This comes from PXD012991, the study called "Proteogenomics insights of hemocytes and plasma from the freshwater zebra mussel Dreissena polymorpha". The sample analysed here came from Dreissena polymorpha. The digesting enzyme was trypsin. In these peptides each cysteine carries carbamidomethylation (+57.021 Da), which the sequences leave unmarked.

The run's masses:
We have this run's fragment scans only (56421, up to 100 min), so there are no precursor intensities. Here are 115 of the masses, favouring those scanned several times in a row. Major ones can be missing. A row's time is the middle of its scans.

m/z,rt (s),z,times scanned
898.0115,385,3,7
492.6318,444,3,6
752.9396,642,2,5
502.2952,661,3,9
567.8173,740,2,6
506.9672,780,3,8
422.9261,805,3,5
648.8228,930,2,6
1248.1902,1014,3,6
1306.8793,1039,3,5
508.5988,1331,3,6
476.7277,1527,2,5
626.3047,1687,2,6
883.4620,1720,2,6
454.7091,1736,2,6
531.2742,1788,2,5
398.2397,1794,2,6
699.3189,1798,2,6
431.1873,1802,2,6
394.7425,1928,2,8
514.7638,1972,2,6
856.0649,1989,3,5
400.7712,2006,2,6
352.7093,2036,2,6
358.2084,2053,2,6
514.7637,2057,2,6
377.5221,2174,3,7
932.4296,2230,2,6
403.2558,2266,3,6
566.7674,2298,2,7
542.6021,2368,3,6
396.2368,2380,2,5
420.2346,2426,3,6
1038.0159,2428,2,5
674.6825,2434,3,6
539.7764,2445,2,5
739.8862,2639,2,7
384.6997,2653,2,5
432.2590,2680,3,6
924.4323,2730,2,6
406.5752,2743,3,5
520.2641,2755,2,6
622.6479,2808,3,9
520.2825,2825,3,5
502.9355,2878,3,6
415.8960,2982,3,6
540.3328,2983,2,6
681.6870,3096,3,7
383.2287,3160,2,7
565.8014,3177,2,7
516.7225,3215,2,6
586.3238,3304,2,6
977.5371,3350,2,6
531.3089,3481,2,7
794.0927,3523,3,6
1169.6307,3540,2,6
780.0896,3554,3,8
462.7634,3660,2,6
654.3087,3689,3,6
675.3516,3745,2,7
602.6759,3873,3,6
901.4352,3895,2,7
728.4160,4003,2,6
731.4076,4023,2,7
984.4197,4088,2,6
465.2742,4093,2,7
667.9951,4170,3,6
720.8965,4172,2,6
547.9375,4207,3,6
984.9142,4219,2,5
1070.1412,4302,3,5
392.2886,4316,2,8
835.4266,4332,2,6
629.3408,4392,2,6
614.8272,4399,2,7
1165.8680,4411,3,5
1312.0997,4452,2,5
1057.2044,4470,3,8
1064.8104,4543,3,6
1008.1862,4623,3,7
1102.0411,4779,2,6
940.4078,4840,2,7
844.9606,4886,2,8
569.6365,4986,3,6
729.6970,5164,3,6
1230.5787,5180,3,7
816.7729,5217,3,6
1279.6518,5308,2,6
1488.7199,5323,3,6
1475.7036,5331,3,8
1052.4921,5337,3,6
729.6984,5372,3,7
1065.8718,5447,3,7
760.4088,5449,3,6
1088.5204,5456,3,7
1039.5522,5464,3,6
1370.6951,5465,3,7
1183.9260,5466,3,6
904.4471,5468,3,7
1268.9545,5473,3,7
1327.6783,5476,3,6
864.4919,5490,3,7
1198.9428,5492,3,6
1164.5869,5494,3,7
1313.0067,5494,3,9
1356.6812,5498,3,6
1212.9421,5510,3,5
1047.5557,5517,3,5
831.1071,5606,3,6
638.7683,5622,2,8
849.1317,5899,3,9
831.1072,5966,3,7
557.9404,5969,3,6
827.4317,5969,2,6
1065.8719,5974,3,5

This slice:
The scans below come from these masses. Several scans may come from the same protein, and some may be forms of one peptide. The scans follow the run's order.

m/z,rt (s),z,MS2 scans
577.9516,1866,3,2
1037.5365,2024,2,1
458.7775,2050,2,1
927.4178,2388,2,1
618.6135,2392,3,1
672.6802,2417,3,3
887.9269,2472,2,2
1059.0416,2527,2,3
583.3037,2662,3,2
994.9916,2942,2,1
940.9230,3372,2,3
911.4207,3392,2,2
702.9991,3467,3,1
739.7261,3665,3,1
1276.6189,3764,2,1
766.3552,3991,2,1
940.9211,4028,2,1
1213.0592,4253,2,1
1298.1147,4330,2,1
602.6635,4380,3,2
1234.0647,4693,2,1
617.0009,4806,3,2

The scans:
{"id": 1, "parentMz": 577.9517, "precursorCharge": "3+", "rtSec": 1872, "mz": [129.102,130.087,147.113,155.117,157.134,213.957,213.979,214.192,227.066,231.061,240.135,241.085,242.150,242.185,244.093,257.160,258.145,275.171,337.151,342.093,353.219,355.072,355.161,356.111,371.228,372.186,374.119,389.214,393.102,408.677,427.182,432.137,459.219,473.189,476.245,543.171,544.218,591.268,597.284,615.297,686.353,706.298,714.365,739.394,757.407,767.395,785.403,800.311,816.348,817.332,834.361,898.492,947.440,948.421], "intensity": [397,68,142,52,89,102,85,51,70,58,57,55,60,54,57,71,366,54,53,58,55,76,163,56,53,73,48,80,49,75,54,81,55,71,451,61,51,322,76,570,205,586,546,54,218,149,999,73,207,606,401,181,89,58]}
Peak identities: y1-18 at 129.102, y1-17 at 130.087, y1 at 147.113, a2 at 214.192, int(DD) at 231.061, int(IQ) at 242.150, b2 at 242.185, int(QD) at 244.093, y2-18 at 257.160, y2-17 at 258.145, y2 at 275.171, b3-18 at 353.219, int(EED-18) at 356.111, b3 at 371.228, y3-17 at 372.186, int(EED) at 374.119, y3 at 389.214, y7-18^2+ at 408.677, int(DDSN) at 432.137, y4-17 at 459.219, int(EEDV) at 473.189, y4 at 476.245, y5 at 591.268, b5-18 at 597.284, b5 at 615.297, y6 at 706.298, b6 at 714.365, a7 at 757.407, b7-18 at 767.395, b7 at 785.403, y7-18 at 816.348, y7-17 at 817.332, y7 at 834.361, b8 at 898.492, y8 at 947.440
Peptide candidates:
* KLEEDVAIQDDSNQK | 99%

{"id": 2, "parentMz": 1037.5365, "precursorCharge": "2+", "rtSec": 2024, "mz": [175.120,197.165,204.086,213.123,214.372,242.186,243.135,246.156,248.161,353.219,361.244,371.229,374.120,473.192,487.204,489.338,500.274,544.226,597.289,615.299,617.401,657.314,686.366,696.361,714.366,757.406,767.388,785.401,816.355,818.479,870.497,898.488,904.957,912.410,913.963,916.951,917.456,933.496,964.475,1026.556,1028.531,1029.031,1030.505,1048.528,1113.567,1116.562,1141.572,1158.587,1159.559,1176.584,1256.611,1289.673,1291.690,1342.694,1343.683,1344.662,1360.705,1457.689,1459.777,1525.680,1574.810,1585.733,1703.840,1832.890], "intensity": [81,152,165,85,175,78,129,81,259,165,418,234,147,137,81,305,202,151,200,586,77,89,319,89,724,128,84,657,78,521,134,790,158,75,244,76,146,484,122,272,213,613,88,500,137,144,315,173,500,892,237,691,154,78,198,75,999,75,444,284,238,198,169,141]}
Compared with scan 1, this peptide measures about 342.23 Da heavier. Recurring here: that scan's b2, b3, b5, b6, b7 and b8. Moved by the same mass: that scan's y1 to 489.338 (y4 here), y2 to 617.401 (y5 here), y4 to 818.479 (y7 here), y5 to 933.496 (y8 here), y6 to 1048.528 (y9 here).
Peak identities: b2 at 242.186, int(LE) at 243.135, y2 at 248.161, b3-18 at 353.219, y3 at 361.244, b3 at 371.229, int(EED) at 374.120, int(LEED) at 487.204, y4 at 489.338, b4 at 500.274, b5-18 at 597.289, b5 at 615.299, y5 at 617.401, b6-18 at 696.361, b6 at 714.366, a7 at 757.406, b7-18 at 767.388, b7 at 785.401, y7 at 818.479, a8 at 870.497, b8 at 898.488, b16-18^2+ at 904.957, b16^2+ at 913.963, y16^2+ at 916.951, y16^2+ M+1 at 917.456, y8 at 933.496, b17^2+ at 964.475, b9 at 1026.556, precursor-18^2+ at 1028.531, precursor-17^2+ at 1029.031, y9-18 at 1030.505, y9 at 1048.528, b10 at 1141.572, y10-18 at 1158.587, y10-17 at 1159.559, y10 at 1176.584, b11 at 1256.611, y11 at 1289.673, y12-18 at 1342.694, y12-17 at 1343.683, y12 at 1360.705, b13 at 1457.689, y13 at 1459.777, y14 at 1574.810, b14 at 1585.733, y15 at 1703.840, y16 at 1832.890
Peptide candidates:
* KLEEDVAIQDDSNQKLTK | 99%

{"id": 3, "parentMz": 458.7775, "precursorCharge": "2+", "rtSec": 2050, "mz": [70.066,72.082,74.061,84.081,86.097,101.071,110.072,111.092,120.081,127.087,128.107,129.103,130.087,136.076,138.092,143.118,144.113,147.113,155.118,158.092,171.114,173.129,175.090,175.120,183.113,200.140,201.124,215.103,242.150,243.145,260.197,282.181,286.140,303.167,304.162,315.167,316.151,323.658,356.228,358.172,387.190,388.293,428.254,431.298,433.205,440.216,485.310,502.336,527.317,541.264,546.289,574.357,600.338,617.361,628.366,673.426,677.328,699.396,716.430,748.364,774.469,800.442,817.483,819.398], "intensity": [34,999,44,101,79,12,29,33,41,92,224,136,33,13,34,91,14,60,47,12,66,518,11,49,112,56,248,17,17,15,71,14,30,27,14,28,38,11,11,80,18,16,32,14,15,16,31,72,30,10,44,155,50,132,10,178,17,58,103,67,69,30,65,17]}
Peak identities: imm(V) at 72.082, imm(T) at 74.061, imm(K-17) at 84.081, imm(L/I) at 86.097, y1-18 at 129.103, y1-17 at 130.087, y1 at 147.113, a2 at 173.129, b2-18 at 183.113, b2 at 201.124, int(VD) at 215.103, int(AK(+43.01)) at 243.145, y2 at 260.197, b3-18 at 282.181, int(VDA) at 286.140, int(TVD) at 316.151, int(AK(+43.01)I) at 356.228, int(DAK(+43.01)) at 358.172, int(TVDA) at 387.190, y3 at 431.298, y4-17 at 485.310, y4 at 502.336, y5-17 at 600.338, y5 at 617.361, y6 at 716.430, y7 at 817.483
Peptide candidates:
* VTVDAK(+43.01)IK | 90%

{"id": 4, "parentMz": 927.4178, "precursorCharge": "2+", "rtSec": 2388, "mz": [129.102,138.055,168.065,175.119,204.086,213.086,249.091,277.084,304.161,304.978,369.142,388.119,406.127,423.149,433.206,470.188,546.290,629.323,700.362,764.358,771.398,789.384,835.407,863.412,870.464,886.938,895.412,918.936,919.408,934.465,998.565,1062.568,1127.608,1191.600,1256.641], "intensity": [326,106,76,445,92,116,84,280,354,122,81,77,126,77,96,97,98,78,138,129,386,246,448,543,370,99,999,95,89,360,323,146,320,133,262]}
Peak identities: y1 at 175.119, b2-64 at 213.086, a2 at 249.091, b2 at 277.084, y2 at 304.161, b3-18 at 388.119, b3 at 406.127, y3 at 433.206, b4-64 at 470.188, y4 at 546.290, y5-64 at 629.323, y6-64 at 700.362, y6 at 764.358, y7-64 at 771.398, y13^2+ at 789.384, y7 at 835.407, y8-64 at 870.464, precursor-64^2+ at 895.412, y8 at 934.465, y9-64 at 998.565, y9 at 1062.568, y10-64 at 1127.608, y10 at 1191.600, y11-64 at 1256.641
Peptide candidates:
* M(+15.99)EEQEEKVAAM(+15.99)LEER | 99%

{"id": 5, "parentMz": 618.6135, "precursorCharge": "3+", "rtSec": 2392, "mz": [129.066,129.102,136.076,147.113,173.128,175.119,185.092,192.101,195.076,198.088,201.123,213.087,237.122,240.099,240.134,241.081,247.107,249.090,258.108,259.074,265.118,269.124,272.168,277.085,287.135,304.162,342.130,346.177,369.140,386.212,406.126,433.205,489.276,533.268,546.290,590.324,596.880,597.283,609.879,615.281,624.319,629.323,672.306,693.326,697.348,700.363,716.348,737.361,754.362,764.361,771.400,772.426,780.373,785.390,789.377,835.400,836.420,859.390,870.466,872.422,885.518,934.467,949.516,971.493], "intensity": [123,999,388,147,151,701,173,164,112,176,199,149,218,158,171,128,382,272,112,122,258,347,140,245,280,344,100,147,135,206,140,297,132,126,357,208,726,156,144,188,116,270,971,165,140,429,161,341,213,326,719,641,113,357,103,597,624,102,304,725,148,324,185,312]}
Same neutral mass as scan 4, at another charge and at about the same time. Shared peaks include scan 4's y1, y2, y3, y4, y6, y7, y8 and y13^2+.
Peak identities: y1 at 175.119, b2-64 at 213.087, a2 at 249.090, b2-18 at 259.074, b2 at 277.085, y2-17 at 287.135, y2 at 304.162, b3-64 at 342.130, b3 at 406.126, y3 at 433.205, y4 at 546.290, precursor-64^3+ at 597.283, y5-64 at 629.323, y5 at 693.326, y6-64 at 700.363, y12-17^2+ at 716.348, y6 at 764.361, y7-64 at 771.400, y13-18^2+ at 780.373, y13^2+ at 789.377, y7 at 835.400, y8-64 at 870.466, y8 at 934.467
Peptide candidates:
* M(+15.99)EEQEEKVAAM(+15.99)LEER | 99%

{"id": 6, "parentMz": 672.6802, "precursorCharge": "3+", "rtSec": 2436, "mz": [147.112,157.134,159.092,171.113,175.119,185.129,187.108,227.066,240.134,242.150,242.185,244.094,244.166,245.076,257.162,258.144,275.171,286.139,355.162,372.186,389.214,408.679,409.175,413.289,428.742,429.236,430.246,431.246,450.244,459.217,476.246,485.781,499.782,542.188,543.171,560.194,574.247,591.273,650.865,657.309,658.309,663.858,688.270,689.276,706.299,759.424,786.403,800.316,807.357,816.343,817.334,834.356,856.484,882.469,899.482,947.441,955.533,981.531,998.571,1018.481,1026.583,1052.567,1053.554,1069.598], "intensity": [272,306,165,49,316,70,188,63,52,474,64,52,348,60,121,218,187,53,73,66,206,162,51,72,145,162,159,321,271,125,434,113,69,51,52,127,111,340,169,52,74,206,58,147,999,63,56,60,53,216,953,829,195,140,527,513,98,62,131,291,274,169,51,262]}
Against scan 1, this peptide measures about 284.19 Da heavier. Recurring here: that scan's y1, y2, y3, y4, y5, y6, y7 and y8. Moved by the same mass: that scan's b5 to 899.482 (b7 here), b7 to 1069.598 (b9 here).
Peak identities: y1 at 147.112, int(AI-28) at 157.134, int(VA) at 171.113, int(AI) at 185.129, int(ED-18) at 227.066, int(IQ) at 242.150, b2 at 242.185, int(QD) at 244.094, int(ED) at 245.076, y2-18 at 257.162, y2-17 at 258.144, y2 at 275.171, int(DVA) at 286.139, y3-17 at 372.186, y3 at 389.214, y7-18^2+ at 408.679, y7-17^2+ at 409.175, b3 at 413.289, b7^2+ at 450.244, y4-17 at 459.217, y4 at 476.246, b8^2+ at 499.782, y5-17 at 574.247, y5 at 591.273, y6-17 at 689.276, y6 at 706.299, y7-18 at 816.343, y7-17 at 817.334, y7 at 834.356, b7 at 899.482, y8 at 947.441, b8-17 at 981.531, y9 at 1018.481, b9-17 at 1052.567, b9 at 1069.598
Peptide candidates:
* IKK(+43.01)LEEDVAIQDDSNQK | 85%
* IK(+43.01)KLEEDVAIQDDSNQK | 5%

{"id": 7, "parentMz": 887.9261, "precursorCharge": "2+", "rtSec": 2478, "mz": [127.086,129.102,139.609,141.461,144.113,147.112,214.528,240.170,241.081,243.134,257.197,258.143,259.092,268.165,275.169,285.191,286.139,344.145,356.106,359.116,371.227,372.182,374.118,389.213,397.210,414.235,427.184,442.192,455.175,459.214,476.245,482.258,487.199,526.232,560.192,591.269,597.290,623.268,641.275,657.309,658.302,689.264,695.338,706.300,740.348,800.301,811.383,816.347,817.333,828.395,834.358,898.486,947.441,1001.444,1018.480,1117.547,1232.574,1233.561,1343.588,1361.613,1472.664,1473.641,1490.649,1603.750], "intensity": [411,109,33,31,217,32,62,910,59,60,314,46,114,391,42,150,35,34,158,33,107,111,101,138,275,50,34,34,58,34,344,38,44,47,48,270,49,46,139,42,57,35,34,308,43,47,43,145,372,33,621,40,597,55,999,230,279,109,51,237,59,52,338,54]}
Relative to scan 1, this peptide measures about 43.00 Da heavier. Shared peaks include scan 1's y1, y2, y3, y4, y5, y6, y7 and y8. Shifted by that mass: scan 1's b2 to 285.191, b3 to 414.235, b5 to 658.302.
Peak identities: y1-18 at 129.102, a1 at 144.113, y1 at 147.112, int(EE-18) at 241.081, int(LE) at 243.134, a2 at 257.197, y2-17 at 258.143, int(EE) at 259.092, b2-17 at 268.165, y2 at 275.169, b2 at 285.191, int(DVA) at 286.139, int(EDV) at 344.145, int(EED-18) at 356.106, int(QDD) at 359.116, y3-17 at 372.182, int(EED) at 374.118, y3 at 389.213, b3-17 at 397.210, b3 at 414.235, y4-17 at 459.214, y4 at 476.245, int(LEED) at 487.199, y5 at 591.269, b5-17 at 641.275, b5 at 658.302, y6-17 at 689.264, y6 at 706.300, b6-17 at 740.348, b7-17 at 811.383, y7-18 at 816.347, y7-17 at 817.333, y7 at 834.358, y8 at 947.441, y9-17 at 1001.444, y9 at 1018.480, y10 at 1117.547, y11 at 1232.574, y12-18 at 1343.588, y12 at 1361.613, y13-18 at 1472.664, y13-17 at 1473.641, y13 at 1490.649, y14 at 1603.750
Peptide candidates:
* K(+43.01)LEEDVAIQDDSNQK | 90%

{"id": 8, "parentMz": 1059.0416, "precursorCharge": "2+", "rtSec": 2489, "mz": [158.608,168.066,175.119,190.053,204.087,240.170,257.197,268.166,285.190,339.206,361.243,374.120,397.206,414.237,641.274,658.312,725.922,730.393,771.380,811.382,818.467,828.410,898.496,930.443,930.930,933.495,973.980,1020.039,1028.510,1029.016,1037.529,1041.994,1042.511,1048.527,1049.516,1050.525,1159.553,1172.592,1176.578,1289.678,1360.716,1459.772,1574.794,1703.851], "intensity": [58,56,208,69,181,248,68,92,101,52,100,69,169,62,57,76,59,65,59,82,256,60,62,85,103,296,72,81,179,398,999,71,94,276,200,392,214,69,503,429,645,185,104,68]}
Relative to scan 2, this peptide measures about 43.01 Da heavier. Recurring here: scan 2's y8, y9, y10, y11, y12, y13, y14 and y15. Moved by the same mass: scan 2's b2 to 285.190, b3 to 414.237, b5 to 658.312, b7 to 828.410.
Peak identities: a2 at 257.197, b2-17 at 268.166, b2 at 285.190, y3 at 361.243, int(EED) at 374.120, b3-17 at 397.206, b3 at 414.237, b5-17 at 641.274, b5 at 658.312, y13^2+ at 730.393, b7-17 at 811.382, y7 at 818.467, b7 at 828.410, y8 at 933.495, y9 at 1048.527, precursor-17^2+ at 1050.525, y10-17 at 1159.553, y10 at 1176.578, y11 at 1289.678, y12 at 1360.716, y13 at 1459.772, y14 at 1574.794, y15 at 1703.851
Peptide candidates:
* K(+43.01)LEEDVAIQDDSNQKLTK | 75%
* (+43.01)-KLEEDVAIQDDSNQKLTK | 15%

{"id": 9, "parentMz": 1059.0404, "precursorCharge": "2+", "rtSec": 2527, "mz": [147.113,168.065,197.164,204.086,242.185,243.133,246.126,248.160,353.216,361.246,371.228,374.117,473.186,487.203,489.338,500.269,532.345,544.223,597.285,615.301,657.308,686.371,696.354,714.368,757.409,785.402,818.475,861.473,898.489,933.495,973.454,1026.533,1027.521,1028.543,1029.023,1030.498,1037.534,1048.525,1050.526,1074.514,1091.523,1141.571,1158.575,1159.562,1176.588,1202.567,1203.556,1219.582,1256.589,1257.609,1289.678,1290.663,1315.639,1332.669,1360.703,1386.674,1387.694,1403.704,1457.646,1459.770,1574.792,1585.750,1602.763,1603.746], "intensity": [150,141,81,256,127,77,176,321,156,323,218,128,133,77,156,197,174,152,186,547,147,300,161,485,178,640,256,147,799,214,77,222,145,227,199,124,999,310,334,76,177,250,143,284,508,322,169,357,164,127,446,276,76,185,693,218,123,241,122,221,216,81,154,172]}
Against scan 2, the neutral mass is about 43.01 Da heavier. Recurring here: that scan's b7, b8, b9, b10, b11, b14, y2 and y3. Shifted by that mass: that scan's y4 to 532.345, y7 to 861.473, y9 to 1091.523, y10 to 1219.582, y11 to 1332.669.
Peak identities: y1 at 147.113, b2 at 242.185, int(LE) at 243.133, y2 at 248.160, b3-18 at 353.216, y3 at 361.246, b3 at 371.228, int(EED) at 374.117, int(EEDV) at 473.186, int(LEED) at 487.203, b4 at 500.269, y4 at 532.345, b5-18 at 597.285, b5 at 615.301, a6 at 686.371, b6-18 at 696.354, b6 at 714.368, y6-17 at 757.409, b7 at 785.402, y7 at 861.473, b8 at 898.489, b9 at 1026.533, precursor-17^2+ at 1050.526, y9-17 at 1074.514, y9 at 1091.523, b10 at 1141.571, y10-17 at 1202.567, y10 at 1219.582, b11 at 1256.589, y11-17 at 1315.639, y11 at 1332.669, y12-17 at 1386.674, y12 at 1403.704, b14 at 1585.750
Peptide candidates:
* KLEEDVAIQDDSNQK(+43.01)LTK | 90%

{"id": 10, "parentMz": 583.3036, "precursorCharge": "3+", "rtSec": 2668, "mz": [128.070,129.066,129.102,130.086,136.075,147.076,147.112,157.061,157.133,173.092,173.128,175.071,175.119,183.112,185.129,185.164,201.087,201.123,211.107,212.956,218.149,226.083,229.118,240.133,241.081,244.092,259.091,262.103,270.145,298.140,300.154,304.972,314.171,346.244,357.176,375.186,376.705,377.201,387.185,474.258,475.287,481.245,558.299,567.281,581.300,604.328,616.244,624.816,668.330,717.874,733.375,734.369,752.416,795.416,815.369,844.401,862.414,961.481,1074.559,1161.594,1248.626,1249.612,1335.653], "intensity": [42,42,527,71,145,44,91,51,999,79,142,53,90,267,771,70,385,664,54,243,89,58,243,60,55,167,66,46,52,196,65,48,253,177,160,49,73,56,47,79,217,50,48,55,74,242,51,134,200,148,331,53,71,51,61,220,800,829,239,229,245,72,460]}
Peak identities: y1-18 at 129.102, y1-17 at 130.086, int(SS-28) at 147.076, y1 at 147.112, int(SS-18) at 157.061, a2 at 157.133, int(AE-28) at 173.092, int(SS) at 175.071, b2 at 185.129, int(AE) at 201.087, y2-17 at 201.123, int(EV-18) at 211.107, y2 at 218.149, int(EV) at 229.118, int(EE-18) at 241.081, int(SSS-18) at 244.092, int(EE) at 259.091, int(SSS) at 262.103, int(AEV) at 300.154, b3 at 314.171, y3 at 346.244, int(SSSL) at 375.186, int(EEK) at 387.185, y4 at 475.287, y8^2+ at 481.245, y10^2+ at 581.300, y5 at 604.328, y11^2+ at 624.816, y12^2+ at 668.330, y13^2+ at 717.874, y6 at 733.375, y7-18 at 844.401, y7 at 862.414, y8 at 961.481, y9 at 1074.559, y10 at 1161.594, y11 at 1248.626, y12 at 1335.653
Peptide candidates:
* LAEVSSSLVEEEEKAK | 99%

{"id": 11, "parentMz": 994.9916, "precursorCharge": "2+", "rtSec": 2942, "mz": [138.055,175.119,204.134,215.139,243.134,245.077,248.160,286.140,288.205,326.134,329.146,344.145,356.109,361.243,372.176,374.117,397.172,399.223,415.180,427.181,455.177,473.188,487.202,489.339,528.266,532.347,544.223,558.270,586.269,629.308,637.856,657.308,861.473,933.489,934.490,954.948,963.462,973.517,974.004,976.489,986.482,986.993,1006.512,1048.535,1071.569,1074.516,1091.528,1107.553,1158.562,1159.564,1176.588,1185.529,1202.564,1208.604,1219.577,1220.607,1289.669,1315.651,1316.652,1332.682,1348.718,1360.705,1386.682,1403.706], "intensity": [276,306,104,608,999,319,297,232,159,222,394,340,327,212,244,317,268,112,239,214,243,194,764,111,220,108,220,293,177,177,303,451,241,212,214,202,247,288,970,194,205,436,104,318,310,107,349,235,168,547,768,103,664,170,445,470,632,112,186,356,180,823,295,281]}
Against scan 9, the neutral mass is about 128.10 Da lighter. Recurring here: scan 9's y2, y3, y4, y7, y9, y10, y11 and y12. Moved by the same mass: scan 9's b3 to 243.134 (b2 here), b4 to 372.176 (b3 here), b5 to 487.202 (b4 here), b6 to 586.269 (b5 here), b7 to 657.308 (b6 here).
Peak identities: a2 at 215.139, b2 at 243.134, y2 at 248.160, int(DVA) at 286.140, int(EDV-18) at 326.134, int(EDV) at 344.145, int(EED-18) at 356.109, y3 at 361.243, b3 at 372.176, int(EED) at 374.117, int(DVAI) at 399.223, int(EDVA) at 415.180, int(EEDV) at 473.188, b4 at 487.202, y4 at 532.347, b5 at 586.269, a6 at 629.308, b6 at 657.308, y7 at 861.473, y8 at 976.489, precursor-17^2+ at 986.482, y9-17 at 1074.516, y9 at 1091.528, y10-17 at 1202.564, y10 at 1219.577, y11-17 at 1315.651, y11 at 1332.682, y12-17 at 1386.682, y12 at 1403.706
Peptide candidates:
* LEEDVAIQDDSNQK(+43.01)LTK | 90%

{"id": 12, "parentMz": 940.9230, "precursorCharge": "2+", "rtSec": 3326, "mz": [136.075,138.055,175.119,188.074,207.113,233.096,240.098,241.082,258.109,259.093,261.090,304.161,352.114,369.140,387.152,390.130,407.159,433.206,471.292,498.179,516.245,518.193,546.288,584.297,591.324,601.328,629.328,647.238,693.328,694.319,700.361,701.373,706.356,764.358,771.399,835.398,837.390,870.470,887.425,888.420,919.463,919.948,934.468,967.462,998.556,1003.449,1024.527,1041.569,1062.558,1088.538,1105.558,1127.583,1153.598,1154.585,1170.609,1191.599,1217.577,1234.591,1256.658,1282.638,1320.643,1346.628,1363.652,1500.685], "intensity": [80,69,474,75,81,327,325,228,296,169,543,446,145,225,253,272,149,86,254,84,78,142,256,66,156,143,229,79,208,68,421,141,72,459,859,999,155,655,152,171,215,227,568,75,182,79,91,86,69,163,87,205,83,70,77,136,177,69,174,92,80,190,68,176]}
Relative to scan 4, this peptide measures about 27.01 Da heavier. Shared peaks include that scan's y1, y2, y3, y4, y6, y7 and y8.
Peak identities: y1 at 175.119, a2 at 233.096, int(EQ-18) at 240.098, int(EE-18) at 241.082, int(EQ) at 258.109, int(EE) at 259.093, b2 at 261.090, y2 at 304.161, int(EEQ-18) at 369.140, int(EEQ) at 387.152, b3 at 390.130, y3 at 433.206, b4 at 518.193, y4 at 546.288, y5-64 at 629.328, b5 at 647.238, y5 at 693.328, y6-64 at 700.361, y6 at 764.358, y7-64 at 771.399, y7 at 835.398, y8-64 at 870.470, y8 at 934.468, y9-64 at 1041.569, y9-17 at 1088.538, y9 at 1105.558, y10-64 at 1170.609, y10-17 at 1217.577, y10 at 1234.591, y11-17 at 1346.628, y11 at 1363.652
Peptide candidates:
* MEEQEEK(+43.01)VAAM(+15.99)LEER | 90%

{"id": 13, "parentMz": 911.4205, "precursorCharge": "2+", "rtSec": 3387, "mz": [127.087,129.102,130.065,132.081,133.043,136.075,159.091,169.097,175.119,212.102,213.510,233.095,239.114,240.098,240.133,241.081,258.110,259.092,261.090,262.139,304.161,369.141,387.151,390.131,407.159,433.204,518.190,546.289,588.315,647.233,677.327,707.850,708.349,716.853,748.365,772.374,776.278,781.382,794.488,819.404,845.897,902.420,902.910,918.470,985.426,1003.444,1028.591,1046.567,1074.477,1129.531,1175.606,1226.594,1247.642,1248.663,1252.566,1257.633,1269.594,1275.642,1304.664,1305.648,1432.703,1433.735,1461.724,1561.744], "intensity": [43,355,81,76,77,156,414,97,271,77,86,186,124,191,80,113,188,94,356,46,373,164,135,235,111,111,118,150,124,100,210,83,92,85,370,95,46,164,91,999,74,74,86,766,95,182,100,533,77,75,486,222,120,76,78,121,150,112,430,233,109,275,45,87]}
Against scan 5, this peptide measures about 31.99 Da lighter. Recurring here: scan 5's y1, y2, y3 and y4.
Peak identities: y1 at 175.119, a2 at 233.095, int(EQ-18) at 240.098, int(EE-18) at 241.081, int(EQ) at 258.110, int(EE) at 259.092, b2 at 261.090, y2 at 304.161, int(EEQ-18) at 369.141, int(EEQ) at 387.151, b3 at 390.131, y3 at 433.204, b4 at 518.190, y4 at 546.289, y10^2+ at 588.315, b5 at 647.233, y5 at 677.327, y12-18^2+ at 707.850, y12-17^2+ at 708.349, y12^2+ at 716.853, y6 at 748.365, y13-18^2+ at 772.374, b6 at 776.278, y13^2+ at 781.382, y7 at 819.404, y14^2+ at 845.897, precursor-18^2+ at 902.420, precursor-17^2+ at 902.910, y8 at 918.470, b8-18 at 985.426, b8 at 1003.444, y9 at 1046.567, b9 at 1074.477, y10 at 1175.606, y11 at 1304.664, y12 at 1432.703, y13 at 1561.744
Peptide candidates:
* MEEQEEKVAAMLEER | 99%

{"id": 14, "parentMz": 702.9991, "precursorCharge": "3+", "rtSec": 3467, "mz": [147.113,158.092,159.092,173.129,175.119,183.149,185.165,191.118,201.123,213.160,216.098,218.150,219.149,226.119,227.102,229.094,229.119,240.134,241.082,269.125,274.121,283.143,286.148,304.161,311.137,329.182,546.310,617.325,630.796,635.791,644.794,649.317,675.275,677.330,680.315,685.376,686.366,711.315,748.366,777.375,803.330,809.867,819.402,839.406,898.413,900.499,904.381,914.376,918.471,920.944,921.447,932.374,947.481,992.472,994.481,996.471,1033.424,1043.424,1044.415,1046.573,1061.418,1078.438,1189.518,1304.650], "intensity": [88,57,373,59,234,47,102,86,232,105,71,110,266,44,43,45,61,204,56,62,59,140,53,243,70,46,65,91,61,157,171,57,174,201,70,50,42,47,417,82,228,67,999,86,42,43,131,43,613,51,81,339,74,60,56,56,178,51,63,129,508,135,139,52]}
Against scan 13, the neutral mass is about 285.15 Da heavier. The peaks in common include scan 13's y1, y2, y5, y6, y7, y8, y9 and y11. Shifted by that mass: that scan's b3 to 675.275 (b5 here), b4 to 803.330 (b6 here), b5 to 932.374 (b7 here), b6 to 1061.418 (b8 here).
Peak identities: y1-17 at 158.092, y1 at 175.119, b2-17 at 269.125, int(AAM) at 274.121, b2 at 286.148, y2 at 304.161, b10-18^2+ at 635.791, b10^2+ at 644.794, b5 at 675.275, y5 at 677.330, b11^2+ at 680.315, y6 at 748.366, b6 at 803.330, y7 at 819.402, a7 at 904.381, b7-18 at 914.376, y8 at 918.471, b7 at 932.374, a8 at 1033.424, y9 at 1046.573, b8 at 1061.418, b9 at 1189.518, y11 at 1304.650
Peptide candidates:
* ERMEEQEEKVAAMLEER | 99%

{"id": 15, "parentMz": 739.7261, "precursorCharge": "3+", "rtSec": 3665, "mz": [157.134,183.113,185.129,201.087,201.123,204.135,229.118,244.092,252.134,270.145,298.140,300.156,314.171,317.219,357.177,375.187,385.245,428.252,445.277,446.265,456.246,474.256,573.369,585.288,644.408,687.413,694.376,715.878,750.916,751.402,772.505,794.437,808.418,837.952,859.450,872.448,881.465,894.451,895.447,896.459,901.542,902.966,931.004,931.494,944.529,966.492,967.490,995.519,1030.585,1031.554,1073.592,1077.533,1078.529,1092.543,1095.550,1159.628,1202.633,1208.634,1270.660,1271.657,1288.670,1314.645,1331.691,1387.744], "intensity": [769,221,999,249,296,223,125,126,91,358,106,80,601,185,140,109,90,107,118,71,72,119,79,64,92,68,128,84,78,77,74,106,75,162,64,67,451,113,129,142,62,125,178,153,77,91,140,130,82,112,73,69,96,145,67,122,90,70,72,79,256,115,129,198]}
Peak identities: no assignments
Peptide candidates: no peptide assigned

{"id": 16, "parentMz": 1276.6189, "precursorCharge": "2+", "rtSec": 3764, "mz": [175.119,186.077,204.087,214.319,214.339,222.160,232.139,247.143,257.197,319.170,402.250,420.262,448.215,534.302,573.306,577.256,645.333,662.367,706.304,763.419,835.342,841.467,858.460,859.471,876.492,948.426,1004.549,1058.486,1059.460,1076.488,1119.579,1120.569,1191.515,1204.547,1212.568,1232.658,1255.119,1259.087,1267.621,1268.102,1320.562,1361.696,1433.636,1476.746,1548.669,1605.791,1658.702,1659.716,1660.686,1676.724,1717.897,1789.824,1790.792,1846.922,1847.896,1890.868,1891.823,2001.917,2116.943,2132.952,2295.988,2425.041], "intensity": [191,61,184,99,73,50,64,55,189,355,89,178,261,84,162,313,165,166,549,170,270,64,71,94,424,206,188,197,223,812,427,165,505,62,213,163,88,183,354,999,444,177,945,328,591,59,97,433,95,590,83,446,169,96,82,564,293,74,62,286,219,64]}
Peak identities: y1 at 175.119, y2 at 232.139, b2 at 257.197, y3 at 319.170, b3-18 at 402.250, b3 at 420.262, y4 at 448.215, b4 at 534.302, y5 at 577.256, b5-17 at 645.333, b5 at 662.367, y6 at 706.304, b6 at 763.419, y7 at 835.342, b7-17 at 859.471, b7 at 876.492, y8 at 948.426, b8 at 1004.549, y9-18 at 1058.486, y9-17 at 1059.460, y9 at 1076.488, b9 at 1119.579, y10 at 1191.515, y20^2+ at 1212.568, b10 at 1232.658, precursor-18^2+ at 1267.621, precursor-17^2+ at 1268.102, y11 at 1320.562, b11 at 1361.696, y12 at 1433.636, b12 at 1476.746, y13 at 1548.669, y14-18 at 1658.702, y14-17 at 1659.716, y14 at 1676.724, b14 at 1717.897, y15 at 1789.824, b15 at 1846.922, y16 at 1890.868, y17-17 at 2001.917, y18 at 2132.952, y19 at 2295.988
Peptide candidates:
* KKYNQTIQDLEDQLEEEESGR | 90%

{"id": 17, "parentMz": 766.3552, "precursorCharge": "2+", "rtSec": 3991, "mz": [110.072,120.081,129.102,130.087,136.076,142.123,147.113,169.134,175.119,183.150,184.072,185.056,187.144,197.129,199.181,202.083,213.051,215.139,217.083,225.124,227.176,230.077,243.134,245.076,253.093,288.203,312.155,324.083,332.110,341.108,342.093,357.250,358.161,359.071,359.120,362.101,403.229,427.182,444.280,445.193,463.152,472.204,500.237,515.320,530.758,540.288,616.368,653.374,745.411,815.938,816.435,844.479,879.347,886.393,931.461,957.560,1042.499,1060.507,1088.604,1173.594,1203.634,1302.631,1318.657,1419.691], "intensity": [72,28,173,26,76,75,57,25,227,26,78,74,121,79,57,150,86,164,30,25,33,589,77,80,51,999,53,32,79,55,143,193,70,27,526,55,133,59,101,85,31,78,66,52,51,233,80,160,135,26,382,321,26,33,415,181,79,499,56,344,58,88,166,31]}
Peak identities: imm(H) at 110.072, imm(Y) at 136.076, y1 at 175.119, a2 at 202.083, b2-17 at 213.051, int(DE-28) at 217.083, int(EL-18) at 225.124, b2 at 230.077, int(EL) at 243.134, int(DE) at 245.076, int(HD) at 253.093, y2 at 288.203, b3-18 at 341.108, b3-17 at 342.093, int(DEL) at 358.161, b3 at 359.120, y3 at 403.229, b4 at 472.204, y8^2+ at 530.758, y4 at 540.288, y5 at 653.374, y6 at 816.435, y7 at 931.461, y8-18 at 1042.499, y8 at 1060.507, y9 at 1173.594, y10 at 1302.631
Peptide candidates:
* NDELEDYLHDIR | 99%
Apparently also in the isolation window: LTDDMIVETASPLK (2+, m/z 766.90): y1 at 147.113, b2 at 215.139, y3 at 357.250, y4 at 444.280, b4 at 445.193, y5 at 515.320, y6 at 616.368, y7 at 745.411, y8 at 844.479, y9 at 957.560, y10 at 1088.604, y11 at 1203.634, y12 at 1318.657

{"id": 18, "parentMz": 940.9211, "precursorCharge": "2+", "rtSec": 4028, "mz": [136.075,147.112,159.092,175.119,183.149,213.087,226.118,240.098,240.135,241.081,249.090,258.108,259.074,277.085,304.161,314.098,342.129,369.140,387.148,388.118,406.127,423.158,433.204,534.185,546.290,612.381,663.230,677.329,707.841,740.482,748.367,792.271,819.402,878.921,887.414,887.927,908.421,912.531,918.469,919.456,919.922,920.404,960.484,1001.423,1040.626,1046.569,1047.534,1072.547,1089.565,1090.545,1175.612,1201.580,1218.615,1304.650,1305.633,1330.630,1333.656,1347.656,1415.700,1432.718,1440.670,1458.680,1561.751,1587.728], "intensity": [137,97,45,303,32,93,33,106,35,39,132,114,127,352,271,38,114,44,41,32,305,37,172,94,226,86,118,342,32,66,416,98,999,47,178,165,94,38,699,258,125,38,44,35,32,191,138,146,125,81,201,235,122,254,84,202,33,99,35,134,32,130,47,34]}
The same precursor as scan 12, but 12 min later. A modification may sit on another residue here, which would move the fragments between the two sites. Shared peaks include that scan's y1, y2, y3 and y4.
Peak identities: y1 at 175.119, b2-64 at 213.087, int(EQ-18) at 240.098, a2 at 249.090, int(EQ) at 258.108, b2-18 at 259.074, b2 at 277.085, y2 at 304.161, b3-64 at 342.129, int(EEQ-18) at 369.140, int(EEQ) at 387.148, b3-18 at 388.118, b3 at 406.127, y3 at 433.204, b4 at 534.185, y4 at 546.290, b5 at 663.230, y5 at 677.329, y6 at 748.367, b6 at 792.271, y7 at 819.402, y8 at 918.469, y9-17 at 1072.547, y9 at 1089.565, y10-17 at 1201.580, y10 at 1218.615, y11-17 at 1330.630, y11 at 1347.656, y12-17 at 1458.680, y13-17 at 1587.728
Peptide candidates:
* M(+15.99)EEQEEK(+43.01)VAAMLEER | 90%

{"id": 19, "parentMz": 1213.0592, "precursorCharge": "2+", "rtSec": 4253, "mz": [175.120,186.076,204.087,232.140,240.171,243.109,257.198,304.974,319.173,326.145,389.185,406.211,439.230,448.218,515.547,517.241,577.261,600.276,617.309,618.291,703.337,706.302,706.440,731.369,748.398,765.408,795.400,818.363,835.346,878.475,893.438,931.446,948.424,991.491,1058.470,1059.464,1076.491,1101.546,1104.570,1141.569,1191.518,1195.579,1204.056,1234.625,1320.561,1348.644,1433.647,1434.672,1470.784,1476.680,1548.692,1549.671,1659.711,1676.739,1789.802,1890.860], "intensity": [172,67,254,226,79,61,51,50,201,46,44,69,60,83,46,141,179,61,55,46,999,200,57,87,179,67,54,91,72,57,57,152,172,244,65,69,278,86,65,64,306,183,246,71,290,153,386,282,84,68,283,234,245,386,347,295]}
Peak identities: y1 at 175.120, y2 at 232.140, int(NQ) at 243.109, y3 at 319.173, b3-17 at 389.185, b3 at 406.211, y4 at 448.218, b4-17 at 517.241, y5 at 577.261, b10^2+ at 617.309, b5-17 at 618.291, y6 at 706.302, b6-17 at 731.369, b6 at 748.398, b13^2+ at 795.400, y7 at 835.346, y8 at 948.424, b8 at 991.491, y9-18 at 1058.470, y9-17 at 1059.464, y9 at 1076.491, b9 at 1104.570, y10 at 1191.518, precursor-17^2+ at 1204.056, y11 at 1320.561, b11 at 1348.644, y12 at 1433.647, y13 at 1548.692, y14-17 at 1659.711, y14 at 1676.739, y15 at 1789.802, y16 at 1890.860
Peptide candidates:
* KYNQTIQDLEDQLEEEESGR with an M+1 precursor | 99%

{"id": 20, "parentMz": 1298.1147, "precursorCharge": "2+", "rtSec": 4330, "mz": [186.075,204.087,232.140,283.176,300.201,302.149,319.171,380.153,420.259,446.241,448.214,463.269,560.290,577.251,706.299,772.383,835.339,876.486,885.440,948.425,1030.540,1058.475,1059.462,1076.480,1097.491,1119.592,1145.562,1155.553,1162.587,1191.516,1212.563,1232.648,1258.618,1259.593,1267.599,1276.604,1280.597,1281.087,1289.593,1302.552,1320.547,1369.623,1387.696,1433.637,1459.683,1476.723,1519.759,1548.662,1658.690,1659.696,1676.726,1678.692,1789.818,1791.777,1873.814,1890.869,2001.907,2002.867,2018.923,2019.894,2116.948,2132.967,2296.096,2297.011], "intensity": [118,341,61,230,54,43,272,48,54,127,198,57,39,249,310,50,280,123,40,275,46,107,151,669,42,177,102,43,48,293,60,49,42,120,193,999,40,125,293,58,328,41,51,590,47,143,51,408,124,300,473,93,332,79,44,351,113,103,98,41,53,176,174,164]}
Relative to scan 16, this peptide measures about 42.99 Da heavier. Recurring here: scan 16's y11, y12, y13, y14, y15, y16, y18 and y20^2+. Shifted by that mass: that scan's b9 to 1162.587, b12 to 1519.759.
Peak identities: y2 at 232.140, b2-17 at 283.176, b2 at 300.201, y3-17 at 302.149, y3 at 319.171, b3-17 at 446.241, y4 at 448.214, b3 at 463.269, b4-17 at 560.290, y5 at 577.251, y6 at 706.299, y7 at 835.339, y8 at 948.425, b8-17 at 1030.540, y9-18 at 1058.475, y9-17 at 1059.462, y9 at 1076.480, b9-17 at 1145.562, b9 at 1162.587, y10 at 1191.516, y20^2+ at 1212.563, b10-17 at 1258.618, precursor-17^2+ at 1289.593, y11-18 at 1302.552, y11 at 1320.547, b11-17 at 1387.696, y12 at 1433.637, b12 at 1519.759, y13 at 1548.662, y14-18 at 1658.690, y14-17 at 1659.696, y14 at 1676.726, y15 at 1789.818, y16-17 at 1873.814, y16 at 1890.869, b16-17 at 2001.907, y17 at 2018.923, y18 at 2132.967
Peptide candidates:
* (+43.01)-KKYNQTIQDLEDQLEEEESGR | 85%
* KK(+43.01)YNQTIQDLEDQLEEEESGR | 5%

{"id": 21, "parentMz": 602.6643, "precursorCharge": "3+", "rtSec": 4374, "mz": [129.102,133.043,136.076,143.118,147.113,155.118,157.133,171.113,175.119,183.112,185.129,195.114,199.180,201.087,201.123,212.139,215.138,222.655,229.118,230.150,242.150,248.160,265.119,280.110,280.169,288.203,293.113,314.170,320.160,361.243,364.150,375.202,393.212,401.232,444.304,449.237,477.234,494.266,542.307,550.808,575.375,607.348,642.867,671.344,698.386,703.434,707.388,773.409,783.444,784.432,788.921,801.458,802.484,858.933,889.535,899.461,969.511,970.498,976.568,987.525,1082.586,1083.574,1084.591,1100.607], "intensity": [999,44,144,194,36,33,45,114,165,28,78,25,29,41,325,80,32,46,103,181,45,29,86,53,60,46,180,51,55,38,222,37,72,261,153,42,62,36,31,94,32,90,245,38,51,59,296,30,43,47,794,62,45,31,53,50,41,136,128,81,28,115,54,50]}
Peak identities: imm(Y) at 136.076, int(AI-28) at 157.133, y1 at 175.119, int(AI) at 185.129, int(EA) at 201.087, int(DL-28) at 201.123, b2-18 at 212.139, y3^2+ at 222.655, int(DL) at 229.118, b2 at 230.150, int(YE-28) at 265.119, y4^2+ at 280.169, y2 at 288.203, int(YE) at 293.113, int(EAI) at 314.170, int(YEA) at 364.150, b3-18 at 375.202, b3 at 393.212, y6^2+ at 401.232, y3 at 444.304, int(YEAI) at 477.234, y8^2+ at 494.266, y4-17 at 542.307, y9^2+ at 550.808, y10^2+ at 607.348, y11^2+ at 642.867, y5-17 at 671.344, y12-18^2+ at 698.386, y12^2+ at 707.388, y6-18 at 783.444, y6-17 at 784.432, y13^2+ at 788.921, y6 at 801.458, y7-17 at 899.461, y8-18 at 969.511, y8-17 at 970.498, y8 at 987.525, y9-18 at 1082.586, y9-17 at 1083.574, y9 at 1100.607
Peptide candidates:
* TKYEAIIADLEDRLR | 99%

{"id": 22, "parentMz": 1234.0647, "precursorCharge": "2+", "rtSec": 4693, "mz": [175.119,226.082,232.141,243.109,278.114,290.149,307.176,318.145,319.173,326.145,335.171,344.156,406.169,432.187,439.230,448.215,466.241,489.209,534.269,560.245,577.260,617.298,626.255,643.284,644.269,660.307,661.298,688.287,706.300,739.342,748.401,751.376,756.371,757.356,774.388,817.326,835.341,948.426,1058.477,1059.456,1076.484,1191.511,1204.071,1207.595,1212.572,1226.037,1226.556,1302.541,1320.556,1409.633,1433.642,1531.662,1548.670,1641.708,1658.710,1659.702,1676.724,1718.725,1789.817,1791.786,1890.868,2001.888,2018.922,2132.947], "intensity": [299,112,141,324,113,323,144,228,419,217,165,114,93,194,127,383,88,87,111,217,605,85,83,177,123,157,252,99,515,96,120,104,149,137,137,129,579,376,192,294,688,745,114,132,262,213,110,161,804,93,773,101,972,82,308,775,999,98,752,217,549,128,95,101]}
Relative to scan 20, this peptide measures about 128.10 Da lighter. The peaks in common include scan 20's y10, y11, y12, y13, y14, y15, y17 and y18. Shifted by that mass: scan 20's b3 to 335.171 (b2 here).
Peak identities: y1 at 175.119, y2 at 232.141, int(NQ) at 243.109, int(YN) at 278.114, a2 at 307.176, b2-17 at 318.145, y3 at 319.173, int(NQT-18) at 326.145, b2 at 335.171, int(NQT) at 344.156, int(YNQ) at 406.169, b3-17 at 432.187, y4 at 448.215, b4-17 at 560.245, y5 at 577.260, b5-18 at 660.307, b5-17 at 661.298, y6-18 at 688.287, y6 at 706.300, y7-18 at 817.326, y7 at 835.341, y8 at 948.426, y9-18 at 1058.477, y9-17 at 1059.456, y9 at 1076.484, y10 at 1191.511, y11-18 at 1302.541, y11 at 1320.556, y12 at 1433.642, y13 at 1548.670, y14-18 at 1658.710, y14-17 at 1659.702, y14 at 1676.724, y15 at 1789.817, b15 at 1890.868, b16-18 at 2001.888, y17 at 2018.922, y18 at 2132.947
Peptide candidates:
* (+43.01)-KYNQTIQDLEDQLEEEESGR | 75%
* K(+43.01)YNQTIQDLEDQLEEEESGR | 10%

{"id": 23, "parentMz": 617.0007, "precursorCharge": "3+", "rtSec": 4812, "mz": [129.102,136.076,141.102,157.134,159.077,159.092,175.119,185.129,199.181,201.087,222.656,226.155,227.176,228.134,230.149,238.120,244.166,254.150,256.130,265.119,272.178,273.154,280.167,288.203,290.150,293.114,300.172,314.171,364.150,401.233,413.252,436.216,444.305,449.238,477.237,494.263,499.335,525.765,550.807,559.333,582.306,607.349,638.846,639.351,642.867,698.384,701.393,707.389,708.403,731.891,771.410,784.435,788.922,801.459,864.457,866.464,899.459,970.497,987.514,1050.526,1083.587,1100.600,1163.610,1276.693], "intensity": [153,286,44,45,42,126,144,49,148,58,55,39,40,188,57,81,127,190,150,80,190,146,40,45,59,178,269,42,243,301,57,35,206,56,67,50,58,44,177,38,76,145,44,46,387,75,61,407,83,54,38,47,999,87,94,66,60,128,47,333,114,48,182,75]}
Compared with scan 21, this peptide measures about 43.01 Da heavier. The peaks in common include scan 21's y8, y8^2+, y9, y9^2+, y10^2+, y11^2+, y12^2+ and y13^2+. Moved by the same mass: that scan's b2 to 273.154, b3 to 436.216.
Peak identities: imm(Y) at 136.076, int(AI-28) at 157.134, y1 at 175.119, int(AI) at 185.129, int(II-28) at 199.181, int(EA) at 201.087, y3^2+ at 222.656, int(II) at 227.176, b2-17 at 256.130, int(YE-28) at 265.119, b2 at 273.154, y4^2+ at 280.167, y2 at 288.203, int(YE) at 293.114, int(EAI) at 314.171, int(YEA) at 364.150, y6^2+ at 401.233, b3 at 436.216, y3 at 444.305, int(YEAI) at 477.237, y8^2+ at 494.263, y9^2+ at 550.807, y4 at 559.333, y10^2+ at 607.349, y11^2+ at 642.867, y12-18^2+ at 698.384, y12^2+ at 707.389, y6-17 at 784.435, y13^2+ at 788.922, y6 at 801.459, y7-17 at 899.459, y8-17 at 970.497, y8 at 987.514, y9-17 at 1083.587, y9 at 1100.600
Peptide candidates:
* TK(+43.01)YEAIIADLEDRLR | 90%

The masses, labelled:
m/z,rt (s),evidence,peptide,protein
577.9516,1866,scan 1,KLEEDVAIQDDSNQK,Myosin motor domain-containing protein (A0A9D4RDQ0)
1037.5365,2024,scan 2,KLEEDVAIQDDSNQKLTK,Myosin motor domain-containing protein (A0A9D4RDQ0)
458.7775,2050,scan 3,VTVDAK(+43.01)IK,Myosin motor domain-containing protein (A0A9D4RDQ0)
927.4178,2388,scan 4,M(+15.99)EEQEEKVAAM(+15.99)LEER,Myosin motor domain-containing protein (A0A9D4RDQ0)
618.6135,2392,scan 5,M(+15.99)EEQEEKVAAM(+15.99)LEER,Myosin motor domain-containing protein (A0A9D4RDQ0)
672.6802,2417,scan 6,IKK(+43.01)LEEDVAIQDDSNQK (site uncertain),Myosin motor domain-containing protein (A0A9D4RDQ0)
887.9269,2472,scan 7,K(+43.01)LEEDVAIQDDSNQK,Myosin motor domain-containing protein (A0A9D4RDQ0)
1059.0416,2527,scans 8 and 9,KLEEDVAIQDDSNQK(+43.01)LTK,Myosin motor domain-containing protein (A0A9D4RDQ0)
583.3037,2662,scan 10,LAEVSSSLVEEEEKAK,Myosin motor domain-containing protein (A0A9D4RDQ0)
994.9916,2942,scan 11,LEEDVAIQDDSNQK(+43.01)LTK,Myosin motor domain-containing protein (A0A9D4RDQ0)
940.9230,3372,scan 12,MEEQEEK(+43.01)VAAM(+15.99)LEER,Myosin motor domain-containing protein (A0A9D4RDQ0)
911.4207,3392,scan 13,MEEQEEKVAAMLEER,Myosin motor domain-containing protein (A0A9D4RDQ0)
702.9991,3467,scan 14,ERMEEQEEKVAAMLEER,Myosin motor domain-containing protein (A0A9D4RDQ0)
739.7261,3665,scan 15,not assigned,-
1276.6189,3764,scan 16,KKYNQTIQDLEDQLEEEESGR,Myosin motor domain-containing protein (A0A9D4RDQ0)
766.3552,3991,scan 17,NDELEDYLHDIR,Myosin motor domain-containing protein (A0A9D4RDQ0)
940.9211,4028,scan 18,M(+15.99)EEQEEK(+43.01)VAAMLEER,Myosin motor domain-containing protein (A0A9D4RDQ0)
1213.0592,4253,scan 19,KYNQTIQDLEDQLEEEESGR with an M+1 precursor,Myosin motor domain-containing protein (A0A9D4RDQ0)
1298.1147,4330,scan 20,(+43.01)-KKYNQTIQDLEDQLEEEESGR (site uncertain),Myosin motor domain-containing protein (A0A9D4RDQ0)
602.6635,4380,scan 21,TKYEAIIADLEDRLR,Myosin motor domain-containing protein (A0A9D4RDQ0)
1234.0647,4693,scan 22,(+43.01)-KYNQTIQDLEDQLEEEESGR (site uncertain),Myosin motor domain-containing protein (A0A9D4RDQ0)
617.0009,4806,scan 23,TK(+43.01)YEAIIADLEDRLR,Myosin motor domain-containing protein (A0A9D4RDQ0)

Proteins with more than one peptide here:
- Scans 1, 2, 3, 4, 5, 6, 7, 8, 9, 10, 11, 12, 13, 14, 16, 17, 18, 19, 20, 21, 22 and 23: 12 peptides of Myosin motor domain-containing protein (DPMN_026642, A0A9D4RDQ0). These scans cover residues 810-859, 867-892, 901-916 and 923-937 of its 1856 residues.